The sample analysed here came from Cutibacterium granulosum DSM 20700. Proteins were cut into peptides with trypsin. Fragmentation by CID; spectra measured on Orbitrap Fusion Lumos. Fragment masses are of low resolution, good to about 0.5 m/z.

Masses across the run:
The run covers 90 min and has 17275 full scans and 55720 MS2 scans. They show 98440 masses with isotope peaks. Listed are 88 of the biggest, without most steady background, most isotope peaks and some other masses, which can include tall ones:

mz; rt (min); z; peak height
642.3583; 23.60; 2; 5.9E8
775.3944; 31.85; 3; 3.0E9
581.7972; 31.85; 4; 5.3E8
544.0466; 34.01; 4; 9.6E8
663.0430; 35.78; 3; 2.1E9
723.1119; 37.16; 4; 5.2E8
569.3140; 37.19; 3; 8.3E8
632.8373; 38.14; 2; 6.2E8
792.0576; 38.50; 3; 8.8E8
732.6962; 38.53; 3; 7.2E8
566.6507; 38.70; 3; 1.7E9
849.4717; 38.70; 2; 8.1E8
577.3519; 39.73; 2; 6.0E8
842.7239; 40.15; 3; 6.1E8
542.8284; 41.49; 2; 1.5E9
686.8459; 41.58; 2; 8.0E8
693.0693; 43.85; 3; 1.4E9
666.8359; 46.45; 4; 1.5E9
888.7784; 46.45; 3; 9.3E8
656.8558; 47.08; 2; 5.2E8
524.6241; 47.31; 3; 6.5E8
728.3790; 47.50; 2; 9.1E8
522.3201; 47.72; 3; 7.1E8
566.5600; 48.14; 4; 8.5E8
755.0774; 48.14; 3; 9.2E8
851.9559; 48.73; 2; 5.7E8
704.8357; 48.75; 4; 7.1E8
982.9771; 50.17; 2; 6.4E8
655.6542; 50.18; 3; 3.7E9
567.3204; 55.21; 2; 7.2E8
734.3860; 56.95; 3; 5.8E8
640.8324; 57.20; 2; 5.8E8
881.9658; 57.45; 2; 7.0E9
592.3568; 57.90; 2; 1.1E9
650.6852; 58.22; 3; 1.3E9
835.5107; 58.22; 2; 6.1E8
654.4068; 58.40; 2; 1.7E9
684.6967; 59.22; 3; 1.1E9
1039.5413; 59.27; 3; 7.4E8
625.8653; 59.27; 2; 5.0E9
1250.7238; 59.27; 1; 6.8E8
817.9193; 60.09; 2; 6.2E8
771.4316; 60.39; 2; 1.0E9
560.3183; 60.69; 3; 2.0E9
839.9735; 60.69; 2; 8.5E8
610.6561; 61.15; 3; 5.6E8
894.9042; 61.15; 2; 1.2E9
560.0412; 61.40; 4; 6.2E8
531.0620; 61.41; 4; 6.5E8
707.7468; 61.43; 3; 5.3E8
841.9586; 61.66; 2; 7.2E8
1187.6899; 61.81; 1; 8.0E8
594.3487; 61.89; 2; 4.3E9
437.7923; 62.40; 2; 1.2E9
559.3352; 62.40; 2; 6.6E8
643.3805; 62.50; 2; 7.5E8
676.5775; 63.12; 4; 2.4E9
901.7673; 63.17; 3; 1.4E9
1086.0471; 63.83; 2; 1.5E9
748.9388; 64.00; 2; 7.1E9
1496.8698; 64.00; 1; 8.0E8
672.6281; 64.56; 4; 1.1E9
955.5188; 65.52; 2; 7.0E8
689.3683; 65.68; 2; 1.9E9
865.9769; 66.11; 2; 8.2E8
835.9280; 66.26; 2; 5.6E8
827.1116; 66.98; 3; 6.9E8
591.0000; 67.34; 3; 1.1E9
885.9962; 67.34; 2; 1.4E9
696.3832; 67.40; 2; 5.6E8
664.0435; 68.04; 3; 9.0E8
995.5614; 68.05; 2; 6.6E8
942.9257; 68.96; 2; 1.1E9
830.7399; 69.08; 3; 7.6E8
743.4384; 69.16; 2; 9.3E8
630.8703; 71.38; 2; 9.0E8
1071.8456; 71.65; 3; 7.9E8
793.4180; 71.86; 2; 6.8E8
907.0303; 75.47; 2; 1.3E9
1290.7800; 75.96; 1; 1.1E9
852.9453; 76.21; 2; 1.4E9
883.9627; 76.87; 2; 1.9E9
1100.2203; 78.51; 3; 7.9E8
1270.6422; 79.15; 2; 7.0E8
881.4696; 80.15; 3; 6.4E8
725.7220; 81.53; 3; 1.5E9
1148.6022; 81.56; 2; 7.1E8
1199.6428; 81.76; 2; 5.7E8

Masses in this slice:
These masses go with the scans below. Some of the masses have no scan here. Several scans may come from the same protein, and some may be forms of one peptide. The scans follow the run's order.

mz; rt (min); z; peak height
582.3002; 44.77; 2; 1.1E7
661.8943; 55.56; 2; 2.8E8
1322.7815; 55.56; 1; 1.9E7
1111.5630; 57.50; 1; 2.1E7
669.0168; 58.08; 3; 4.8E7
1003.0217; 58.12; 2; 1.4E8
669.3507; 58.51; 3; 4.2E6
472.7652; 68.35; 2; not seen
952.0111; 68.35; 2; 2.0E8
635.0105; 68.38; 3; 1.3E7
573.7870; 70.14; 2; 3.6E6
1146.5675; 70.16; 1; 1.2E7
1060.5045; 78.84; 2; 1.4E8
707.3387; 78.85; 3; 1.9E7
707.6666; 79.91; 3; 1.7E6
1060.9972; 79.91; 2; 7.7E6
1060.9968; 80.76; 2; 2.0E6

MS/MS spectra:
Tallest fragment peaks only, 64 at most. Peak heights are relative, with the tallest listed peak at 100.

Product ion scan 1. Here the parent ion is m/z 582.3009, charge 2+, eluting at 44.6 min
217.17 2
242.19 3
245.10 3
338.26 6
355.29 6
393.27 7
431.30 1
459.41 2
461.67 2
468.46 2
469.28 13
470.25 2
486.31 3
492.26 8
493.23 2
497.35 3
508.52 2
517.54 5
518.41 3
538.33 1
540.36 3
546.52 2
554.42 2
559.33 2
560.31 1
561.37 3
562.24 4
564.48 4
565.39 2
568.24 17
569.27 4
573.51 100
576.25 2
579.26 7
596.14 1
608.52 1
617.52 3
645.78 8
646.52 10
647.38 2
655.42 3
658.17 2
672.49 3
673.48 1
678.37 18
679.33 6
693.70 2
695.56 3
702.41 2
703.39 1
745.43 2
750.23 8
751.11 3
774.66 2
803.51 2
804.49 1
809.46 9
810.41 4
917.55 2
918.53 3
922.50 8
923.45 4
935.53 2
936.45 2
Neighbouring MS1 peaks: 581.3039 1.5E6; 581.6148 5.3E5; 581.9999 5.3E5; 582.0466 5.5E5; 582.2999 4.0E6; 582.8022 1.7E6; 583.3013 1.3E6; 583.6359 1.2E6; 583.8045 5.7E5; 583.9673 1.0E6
Putative peptide: QLLMVSGMER
Confidence: 99%
Protein: Aspartate--tRNA(Asp/Asn) ligase (aspS, A0A9X5LU67)
Identified fragments: precursor-H2O++ 573.51 | y6 678.37 | b5-NH3 568.24 | b4-NH3 469.28 | y7 809.46 | y8 922.50 | y4 492.26 | y5 579.26 | b3-NH3 338.26 | y6 iso1 679.33 | b3 355.29 | y8 iso1 923.45 | y5-NH3 562.24 | b5-NH3 iso1 569.27 | y7 iso1 810.41 | b6 672.49 | y5-H2O 561.37 | b2 242.19 | b4 486.31 | b6-NH3 655.42 | b4-NH3 iso1 470.25 | y4 iso1 493.23 | b6 iso1 673.48

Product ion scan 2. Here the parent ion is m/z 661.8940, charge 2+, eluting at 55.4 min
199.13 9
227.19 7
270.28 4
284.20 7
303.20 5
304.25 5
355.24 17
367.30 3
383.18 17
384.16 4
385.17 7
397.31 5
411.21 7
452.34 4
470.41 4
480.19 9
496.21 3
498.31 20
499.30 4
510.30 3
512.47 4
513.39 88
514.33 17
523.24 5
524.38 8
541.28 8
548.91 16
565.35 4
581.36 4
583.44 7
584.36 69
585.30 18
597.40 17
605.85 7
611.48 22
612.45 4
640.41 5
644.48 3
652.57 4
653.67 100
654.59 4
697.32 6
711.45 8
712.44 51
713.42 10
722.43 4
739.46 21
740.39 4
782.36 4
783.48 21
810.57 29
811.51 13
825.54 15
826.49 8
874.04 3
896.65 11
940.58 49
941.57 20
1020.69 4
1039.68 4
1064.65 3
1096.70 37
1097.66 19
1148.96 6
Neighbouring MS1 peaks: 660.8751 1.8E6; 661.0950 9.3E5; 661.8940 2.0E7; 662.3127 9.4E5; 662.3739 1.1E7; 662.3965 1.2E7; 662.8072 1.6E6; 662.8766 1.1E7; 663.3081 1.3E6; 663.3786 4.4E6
Putative peptide: LIGVDIQAPLQR
Confidence: 99%
Protein: Aspartate--tRNA(Asp/Asn) ligase (aspS, A0A9X5LU67)
Identified fragments: y4 513.39 | y5 584.36 | y6 712.44 | y8 940.58 | y10 1096.70 | b8 810.57 | b6 611.48 | b7 739.46 | b5 498.31 | y8 iso1 941.57 | y10 iso1 1097.66 | y5 iso1 585.30 | y4 iso1 514.33 | b4 383.18 | a4 355.24 | y10++ 548.91 | y7 825.54 | b8 iso1 811.51 | y6 iso1 713.42 | b5-H2O 480.19 | a2 199.13 | y7 iso1 826.49 | a7 711.45 | b3 284.20 | b2 227.19 | a6 583.44 | y2 303.20 | b6 iso1 612.45 | b7 iso1 740.39 | a5 470.41 | b10 1020.69 | y9 1039.68 | b7-NH3 722.43 | b5 iso1 499.30 | b4 iso1 384.16

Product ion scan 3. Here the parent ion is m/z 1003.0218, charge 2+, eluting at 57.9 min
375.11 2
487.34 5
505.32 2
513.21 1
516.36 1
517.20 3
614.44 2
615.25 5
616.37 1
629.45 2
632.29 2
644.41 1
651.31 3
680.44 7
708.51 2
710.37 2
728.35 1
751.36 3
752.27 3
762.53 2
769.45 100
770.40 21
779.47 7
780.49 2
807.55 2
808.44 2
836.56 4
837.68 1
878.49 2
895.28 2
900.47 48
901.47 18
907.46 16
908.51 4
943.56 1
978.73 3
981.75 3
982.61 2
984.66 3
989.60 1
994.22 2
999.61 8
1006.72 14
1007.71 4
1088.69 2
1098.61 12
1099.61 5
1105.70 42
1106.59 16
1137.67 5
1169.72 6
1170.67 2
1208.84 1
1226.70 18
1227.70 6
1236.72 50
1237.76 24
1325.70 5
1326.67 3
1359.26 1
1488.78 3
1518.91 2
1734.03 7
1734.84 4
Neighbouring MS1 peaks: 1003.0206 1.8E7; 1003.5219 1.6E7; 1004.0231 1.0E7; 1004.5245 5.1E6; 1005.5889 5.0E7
Putative peptide: VFQAAYVGAVVMPGGASQPR
Confidence: 99%
Protein: Aspartate--tRNA(Asp/Asn) ligase (aspS, A0A9X5LU67)
Identified fragments: y8 769.45 | b12 1236.72 | y9 900.47 | b11 1105.70 | b12 iso1 1237.76 | y8 iso1 770.40 | y9 iso1 901.47 | y13 1226.70 | b11 iso1 1106.59 | b9 907.46 | b10 1006.72 | y11 1098.61 | y10 999.61 | b7 779.47 | b18 1734.03 | b6 680.44 | y12 1169.72 | y13 iso1 1227.70 | y14 1325.70 | y11 iso1 1099.61 | y4 487.34 | y6 615.25 | b8 836.56 | b9 iso1 908.51 | b18 iso1 1734.84 | b10 iso1 1007.71 | y14 iso1 1326.67 | y15 1488.78 | b5 517.20 | b7-NH3 762.53 | b16 1518.91 | y12 iso1 1170.67 | b11-NH3 1088.69 | b10-NH3 989.60 | b8 iso1 837.68 | y6 iso1 616.37

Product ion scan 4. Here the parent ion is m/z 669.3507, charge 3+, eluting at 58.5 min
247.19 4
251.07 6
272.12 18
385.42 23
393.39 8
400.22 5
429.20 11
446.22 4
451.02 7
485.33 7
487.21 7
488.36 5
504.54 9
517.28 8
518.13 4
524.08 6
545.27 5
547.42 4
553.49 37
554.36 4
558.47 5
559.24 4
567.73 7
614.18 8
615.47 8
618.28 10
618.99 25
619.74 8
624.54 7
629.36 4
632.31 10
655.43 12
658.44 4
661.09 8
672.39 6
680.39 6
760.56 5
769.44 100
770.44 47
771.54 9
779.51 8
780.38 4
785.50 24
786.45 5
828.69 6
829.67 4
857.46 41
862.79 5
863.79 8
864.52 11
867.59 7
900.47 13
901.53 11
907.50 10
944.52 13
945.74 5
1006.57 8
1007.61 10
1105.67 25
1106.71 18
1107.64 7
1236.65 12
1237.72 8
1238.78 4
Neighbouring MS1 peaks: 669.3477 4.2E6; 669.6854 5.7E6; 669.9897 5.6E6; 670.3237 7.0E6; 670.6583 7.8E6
Putative peptide: VFQAAYVGAVVMPGGASQPR with an M+1 precursor
Confidence: 99%
Protein: Aspartate--tRNA(Asp/Asn) ligase (aspS, A0A9X5LU67)
Identified fragments: y8 769.44 | y8 iso1 770.44 | b11++ 553.49 | b12++ 618.99 | b11 1105.67 | y8++ 385.42 | b11 iso1 1106.71 | y2 272.12 | y9 900.47 | y19-H2O++ 944.52 | b12 1236.65 | b4-NH3 429.20 | b9 907.50 | y6 615.47 | b12 iso1 1237.72 | b5 517.28 | b7 779.51 | b10 1006.57 | y4 487.21 | b18++ 867.59 | b6 680.39 | y7 672.39 | y3 400.22 | y5 558.47 | b2 247.19 | b13-H2O++ 658.44 | b4 446.22

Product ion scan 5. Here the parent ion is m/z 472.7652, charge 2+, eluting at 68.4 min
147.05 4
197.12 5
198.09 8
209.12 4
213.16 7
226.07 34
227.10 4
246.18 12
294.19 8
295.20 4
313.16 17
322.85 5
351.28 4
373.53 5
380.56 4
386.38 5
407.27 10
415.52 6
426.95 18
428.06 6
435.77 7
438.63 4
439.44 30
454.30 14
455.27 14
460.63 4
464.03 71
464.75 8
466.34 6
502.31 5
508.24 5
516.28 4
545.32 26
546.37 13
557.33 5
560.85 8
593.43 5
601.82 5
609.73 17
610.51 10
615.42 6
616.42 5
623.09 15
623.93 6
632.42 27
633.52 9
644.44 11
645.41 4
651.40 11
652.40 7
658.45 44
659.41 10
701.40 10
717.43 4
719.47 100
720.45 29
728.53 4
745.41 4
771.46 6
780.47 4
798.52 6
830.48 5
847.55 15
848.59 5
Putative peptide: PQSPQLFK
Confidence: 99%
Protein: Aspartate--tRNA(Asp/Asn) ligase (aspS, A0A9X5LU67)
Identified fragments: y6 719.47 | precursor-H2O++ 464.03 | b2 226.07 | y6 iso1 720.45 | y5 632.42 | b3 313.16 | y7 847.55 | b6 651.40 | y6-H2O 701.40 | y3 407.27 | y5 iso1 633.52 | precursor-NH3++ 464.75 | a2 198.09 | y2 294.19 | y5-NH3 615.42 | b7 798.52 | y7 iso1 848.59 | y7-NH3 830.48 | b2-NH3 209.12 | b7-H2O 780.47 | y1 147.05

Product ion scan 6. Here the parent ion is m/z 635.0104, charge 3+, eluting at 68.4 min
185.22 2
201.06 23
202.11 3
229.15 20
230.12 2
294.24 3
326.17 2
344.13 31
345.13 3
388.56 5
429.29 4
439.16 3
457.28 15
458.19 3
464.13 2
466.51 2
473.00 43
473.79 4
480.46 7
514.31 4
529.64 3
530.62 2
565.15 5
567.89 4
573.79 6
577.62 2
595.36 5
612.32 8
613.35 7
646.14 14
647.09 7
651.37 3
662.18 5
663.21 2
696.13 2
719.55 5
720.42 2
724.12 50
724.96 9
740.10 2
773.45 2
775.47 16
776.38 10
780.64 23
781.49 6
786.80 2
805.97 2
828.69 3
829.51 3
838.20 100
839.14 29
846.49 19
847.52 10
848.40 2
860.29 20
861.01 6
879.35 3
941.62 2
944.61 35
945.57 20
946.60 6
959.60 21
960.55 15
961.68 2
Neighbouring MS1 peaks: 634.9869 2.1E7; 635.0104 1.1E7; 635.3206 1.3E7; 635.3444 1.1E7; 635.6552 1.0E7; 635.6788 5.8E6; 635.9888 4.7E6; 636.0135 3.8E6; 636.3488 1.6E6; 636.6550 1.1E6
Compared with scan 5, this peptide measures about 958.49 Da heavier. Recurring here: that scan's y2, y6 and y7.
Putative peptide: LAPGSWYALPQSPQLFK
Confidence: 99%
Protein: Aspartate--tRNA(Asp/Asn) ligase (aspS, A0A9X5LU67)
Identified fragments: y8++ 473.00 | y8 944.61 | b9 959.60 | y8 iso1 945.57 | y15++ 860.29 | b8 846.49 | b7 775.47 | b9 iso1 960.55 | b7 iso1 776.38 | y7 847.52 | b6 612.32 | b9++ 480.46 | y6 719.55 | y2 294.24 | y6 iso1 720.42 | b2 185.22 | y7 iso1 848.40

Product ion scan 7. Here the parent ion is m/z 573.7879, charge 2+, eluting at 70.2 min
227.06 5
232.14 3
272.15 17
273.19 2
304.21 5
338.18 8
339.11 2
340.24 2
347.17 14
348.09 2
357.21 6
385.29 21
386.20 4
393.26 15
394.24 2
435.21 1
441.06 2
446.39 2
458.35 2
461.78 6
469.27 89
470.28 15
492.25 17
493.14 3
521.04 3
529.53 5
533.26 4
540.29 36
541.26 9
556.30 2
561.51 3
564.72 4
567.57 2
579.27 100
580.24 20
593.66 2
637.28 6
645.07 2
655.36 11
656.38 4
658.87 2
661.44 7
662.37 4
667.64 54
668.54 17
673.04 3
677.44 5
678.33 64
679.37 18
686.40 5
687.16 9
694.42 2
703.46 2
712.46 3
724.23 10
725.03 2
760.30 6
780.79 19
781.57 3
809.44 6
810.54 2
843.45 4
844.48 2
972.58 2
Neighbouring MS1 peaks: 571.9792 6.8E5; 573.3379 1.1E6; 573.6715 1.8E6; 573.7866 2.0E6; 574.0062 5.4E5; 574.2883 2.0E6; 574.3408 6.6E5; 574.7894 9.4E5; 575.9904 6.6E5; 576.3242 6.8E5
Against scan 1, this peptide measures about 17.03 Da lighter. The peaks in common include scan 1's y4, y5, y6 and y7. Shifted by that mass: that scan's b3 to 338.18, b4 to 469.27, b6 to 655.36.
Putative peptide: [-17.0265]-QLLMVSGMER
Confidence: 99%
Protein: Aspartate--tRNA(Asp/Asn) ligase (aspS, A0A9X5LU67)
Identified fragments: y5 579.27 | b4 469.27 | y6 678.33 | a5 540.29 | y5 iso1 580.24 | y6 iso1 679.37 | y4 492.25 | b4 iso1 470.28 | b6 655.36 | b3 338.18 | b6-H2O 637.28 | y7 809.44 | y8++ 461.78 | y2 304.21 | b8 843.45 | b6 iso1 656.38 | b7 712.46 | y4 iso1 493.14 | b8 iso1 844.48 | b9 972.58 | y7 iso1 810.54 | y3 435.21

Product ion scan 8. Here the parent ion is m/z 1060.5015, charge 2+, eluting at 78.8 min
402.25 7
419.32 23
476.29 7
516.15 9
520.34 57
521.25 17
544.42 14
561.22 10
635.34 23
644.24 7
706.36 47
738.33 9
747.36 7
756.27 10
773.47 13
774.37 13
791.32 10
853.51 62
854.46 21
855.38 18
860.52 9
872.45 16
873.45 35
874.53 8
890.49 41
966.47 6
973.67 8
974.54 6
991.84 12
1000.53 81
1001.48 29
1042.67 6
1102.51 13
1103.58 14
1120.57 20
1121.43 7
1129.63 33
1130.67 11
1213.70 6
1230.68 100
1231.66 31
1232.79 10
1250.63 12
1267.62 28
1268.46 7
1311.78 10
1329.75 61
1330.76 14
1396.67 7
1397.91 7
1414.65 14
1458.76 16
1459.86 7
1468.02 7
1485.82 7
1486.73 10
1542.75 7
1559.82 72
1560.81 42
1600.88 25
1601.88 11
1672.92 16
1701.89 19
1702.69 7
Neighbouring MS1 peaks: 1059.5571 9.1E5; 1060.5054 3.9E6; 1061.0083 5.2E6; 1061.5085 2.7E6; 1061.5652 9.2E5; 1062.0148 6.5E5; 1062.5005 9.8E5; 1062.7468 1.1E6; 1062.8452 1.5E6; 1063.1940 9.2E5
Putative peptide: FGNEITEVTEFFADTPFR
Confidence: 99%
Protein: Aspartate--tRNA(Asp/Asn) ligase (aspS, A0A9X5LU67)
Identified fragments: y10 1230.68 | y8 1000.53 | y13 1559.82 | y7 853.51 | y11 1329.75 | y4 520.34 | y6 706.36 | y13 iso1 1560.81 | b8 890.49 | b8-NH3 873.45 | y9 1129.63 | y10 iso1 1231.66 | y8 iso1 1001.48 | b11 1267.62 | b14 1600.88 | y3 419.32 | y5 635.34 | y7 iso1 854.46 | b10 1120.57 | b15 1701.89 | y4 iso1 521.25 | b8-H2O 872.45 | y12 1458.76 | y14 1672.92 | b12 1414.65 | b10-NH3 1103.58 | y11 iso1 1330.76 | b5-NH3 544.42 | b7-NH3 774.37 | b7-H2O 773.47 | b10-H2O 1102.51 | b11-NH3 1250.63 | b14 iso1 1601.88 | y9 iso1 1130.67 | b7 791.32 | y11-H2O 1311.78 | b5 561.22 | b8-NH3 iso1 874.53 | b6-H2O 644.24 | b11 iso1 1268.46 | b15 iso1 1702.69 | y12 iso1 1459.86 | y13-NH3 1542.75 | b13 1485.82 | y3-NH3 402.25 | b12-H2O 1396.67 | b10 iso1 1121.43 | y10-NH3 1213.70

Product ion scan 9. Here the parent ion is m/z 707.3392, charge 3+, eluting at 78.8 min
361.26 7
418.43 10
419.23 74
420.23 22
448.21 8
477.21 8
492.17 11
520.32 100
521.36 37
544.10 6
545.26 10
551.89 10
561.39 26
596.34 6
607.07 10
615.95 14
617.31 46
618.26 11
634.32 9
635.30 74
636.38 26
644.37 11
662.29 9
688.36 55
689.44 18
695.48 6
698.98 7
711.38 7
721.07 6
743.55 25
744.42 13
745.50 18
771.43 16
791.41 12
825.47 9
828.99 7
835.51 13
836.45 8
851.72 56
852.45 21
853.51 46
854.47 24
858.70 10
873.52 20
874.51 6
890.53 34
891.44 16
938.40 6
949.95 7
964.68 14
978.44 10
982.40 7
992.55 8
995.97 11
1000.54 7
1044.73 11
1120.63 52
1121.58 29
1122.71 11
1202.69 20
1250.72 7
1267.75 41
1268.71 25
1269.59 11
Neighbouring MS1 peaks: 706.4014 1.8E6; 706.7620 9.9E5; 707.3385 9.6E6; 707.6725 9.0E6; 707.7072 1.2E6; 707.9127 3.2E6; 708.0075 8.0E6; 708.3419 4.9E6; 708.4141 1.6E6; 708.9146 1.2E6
Same neutral mass as scan 8, at another charge and at about the same time. Shared peaks include that scan's b8, b10, b11, y3, y4, y5, y7 and y8.
Putative peptide: FGNEITEVTEFFADTPFR
Confidence: 99%
Protein: Aspartate--tRNA(Asp/Asn) ligase (aspS, A0A9X5LU67)
Identified fragments: y4 520.32 | y5 635.30 | y3 419.23 | b15++ 851.72 | b10 1120.63 | y7 853.51 | b11 1267.75 | y4 iso1 521.36 | b8 890.53 | b10 iso1 1121.58 | y5 iso1 636.38 | b5 561.39 | b11 iso1 1268.71 | b13++ 743.55 | y7 iso1 854.47 | y3 iso1 420.23 | b8-NH3 873.52 | y13-H2O++ 771.43 | b8 iso1 891.44 | b17-H2O++ 964.68 | y10++ 615.95 | y7-H2O 835.51 | b7 791.41 | b6-H2O 644.37 | y10-H2O++ 607.07 | b10-H2O++ 551.89 | b6 662.29 | b11++ or a6 634.32 | b4 448.21 | y8 1000.54 | b12-H2O++ 698.98 | b11-NH3 1250.72 | b8-NH3 iso1 874.51 | y12-H2O++ 721.07

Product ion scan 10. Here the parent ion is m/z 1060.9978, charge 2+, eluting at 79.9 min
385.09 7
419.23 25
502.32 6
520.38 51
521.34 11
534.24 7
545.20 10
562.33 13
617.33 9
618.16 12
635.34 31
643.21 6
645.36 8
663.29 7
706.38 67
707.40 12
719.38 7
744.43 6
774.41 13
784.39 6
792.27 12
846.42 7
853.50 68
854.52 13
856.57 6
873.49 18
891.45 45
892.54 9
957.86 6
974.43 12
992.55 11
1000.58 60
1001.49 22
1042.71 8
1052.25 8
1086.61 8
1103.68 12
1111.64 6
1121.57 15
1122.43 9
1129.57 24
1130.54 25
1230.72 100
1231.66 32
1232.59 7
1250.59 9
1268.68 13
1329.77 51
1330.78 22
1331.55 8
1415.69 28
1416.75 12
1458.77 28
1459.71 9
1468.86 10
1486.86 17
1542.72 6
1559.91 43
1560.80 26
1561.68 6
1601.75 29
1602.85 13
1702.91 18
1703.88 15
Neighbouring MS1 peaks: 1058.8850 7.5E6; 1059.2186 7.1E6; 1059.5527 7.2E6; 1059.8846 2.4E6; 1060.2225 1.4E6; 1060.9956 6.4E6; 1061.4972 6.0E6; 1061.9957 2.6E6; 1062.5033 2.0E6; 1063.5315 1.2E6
Against scan 9, this peptide measures about 0.99 Da heavier. The peaks in common include scan 9's y3, y4, y5, y7 and y8.
Putative peptide: FGN[+0.9840]EITEVTEFFADTPFR
Confidence: 90%
Protein: Aspartate--tRNA(Asp/Asn) ligase (aspS, A0A9X5LU67)
Identified fragments: y10 1230.72 | y7 853.50 | y6 706.38 | y8 1000.58 | y4 520.38 | y11 1329.77 | b8 891.45 | y13 1559.91 | y10 iso1 1231.66 | y5 635.34 | b14 1601.75 | b12 1415.69 | y12 1458.77 | y13 iso1 1560.80 | y3 419.23 | y9 1129.57 | y11 iso1 1330.78 | y8 iso1 1001.49 | b8-H2O 873.49 | b15 1702.91 | b13 1486.86 | b10 1121.57 | b15 iso1 1703.88 | y7 iso1 854.52 | b5 562.33 | b14 iso1 1602.85 | b11 1268.68 | b7-H2O 774.41 | b12 iso1 1416.75 | b7 792.27 | b9-H2O 974.43 | y6 iso1 707.40 | y4 iso1 521.34 | b9 992.55 | b5-NH3 545.20 | b10 iso1 1122.43 | y5-H2O 617.33 | b8 iso1 892.54 | y12 iso1 1459.71 | b11-H2O 1250.59 | precursor-H2O++ 1052.25 | b6-H2O 645.36 | a5 534.24 | b6 663.29 | y4-H2O 502.32 | y9-H2O 1111.64 | y13-NH3 1542.72

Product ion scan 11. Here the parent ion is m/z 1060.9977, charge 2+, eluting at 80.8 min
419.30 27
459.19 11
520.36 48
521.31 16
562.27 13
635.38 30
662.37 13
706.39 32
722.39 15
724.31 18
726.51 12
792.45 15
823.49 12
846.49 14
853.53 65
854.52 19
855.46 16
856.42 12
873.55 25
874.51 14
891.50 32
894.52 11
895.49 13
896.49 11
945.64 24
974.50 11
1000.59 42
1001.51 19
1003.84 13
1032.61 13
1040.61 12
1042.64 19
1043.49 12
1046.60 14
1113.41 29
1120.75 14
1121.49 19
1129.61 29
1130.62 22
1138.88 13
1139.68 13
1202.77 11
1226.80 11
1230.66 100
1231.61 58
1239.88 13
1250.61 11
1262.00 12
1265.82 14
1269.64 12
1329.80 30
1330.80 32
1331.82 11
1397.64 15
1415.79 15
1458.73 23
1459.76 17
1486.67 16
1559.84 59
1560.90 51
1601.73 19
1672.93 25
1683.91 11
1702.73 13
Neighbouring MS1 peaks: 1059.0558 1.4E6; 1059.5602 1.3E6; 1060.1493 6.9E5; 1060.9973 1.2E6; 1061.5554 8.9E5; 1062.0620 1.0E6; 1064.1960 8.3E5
The same precursor as scan 10. The peaks in common include scan 10's y6, y7, y8, y9, y10, y11, y12 and y13.
Putative peptide: FGN[+0.9840]EITEVTEFFADTPFR
Confidence: 90%
Protein: Aspartate--tRNA(Asp/Asn) ligase (aspS, A0A9X5LU67)
Identified fragments: y10 1230.66 | y7 853.53 | y13 1559.84 | y10 iso1 1231.61 | y13 iso1 1560.90 | y4 520.36 | y8 1000.59 | y6 706.39 | b8 891.50 | y5 635.38 | y11 1329.80 | y9 1129.61 | y3 419.30 | y14 1672.93 | b8-H2O 873.55 | y12 1458.73 | y9 iso1 1130.62 | y8 iso1 1001.51 | b14 1601.73 | y7 iso1 854.52 | b10 1121.49 | y12 iso1 1459.76 | b13 1486.67 | y4 iso1 521.31 | b12 1415.79 | b12-H2O 1397.64 | b7 792.45 | b5 562.27 | b15 1702.73 | b9-H2O 974.50 | b11-H2O 1250.61

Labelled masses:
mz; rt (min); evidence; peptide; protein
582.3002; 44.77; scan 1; QLLMVSGMER; aspS
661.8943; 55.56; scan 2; LIGVDIQAPLQR; aspS
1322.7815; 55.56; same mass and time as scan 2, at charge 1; LIGVDIQAPLQR; aspS
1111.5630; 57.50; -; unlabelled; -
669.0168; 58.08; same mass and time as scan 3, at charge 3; VFQAAYVGAVVMPGGASQPR; aspS
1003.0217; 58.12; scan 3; VFQAAYVGAVVMPGGASQPR; aspS
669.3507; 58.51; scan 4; VFQAAYVGAVVMPGGASQPR with an M+1 precursor; aspS
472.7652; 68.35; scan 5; PQSPQLFK; aspS
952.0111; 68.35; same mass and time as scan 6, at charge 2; LAPGSWYALPQSPQLFK; aspS
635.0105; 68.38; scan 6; LAPGSWYALPQSPQLFK; aspS
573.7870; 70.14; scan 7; [-17.0265]-QLLMVSGMER; aspS
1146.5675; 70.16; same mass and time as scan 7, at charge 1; [-17.0265]-QLLMVSGMER; aspS
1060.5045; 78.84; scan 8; FGNEITEVTEFFADTPFR; aspS
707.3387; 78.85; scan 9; FGNEITEVTEFFADTPFR; aspS
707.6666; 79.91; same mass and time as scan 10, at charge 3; FGN[+0.9840]EITEVTEFFADTPFR; aspS
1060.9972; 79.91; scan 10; FGN[+0.9840]EITEVTEFFADTPFR; aspS
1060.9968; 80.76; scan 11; FGN[+0.9840]EITEVTEFFADTPFR; aspS

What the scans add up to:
- Scans 1, 2, 3, 4, 5, 6, 7, 8, 9, 10 and 11: 6 peptides of Aspartate--tRNA(Asp/Asn) ligase (aspS, A0A9X5LU67). These scans cover residues 184-210, 260-271 and 290-327 of its 603 residues.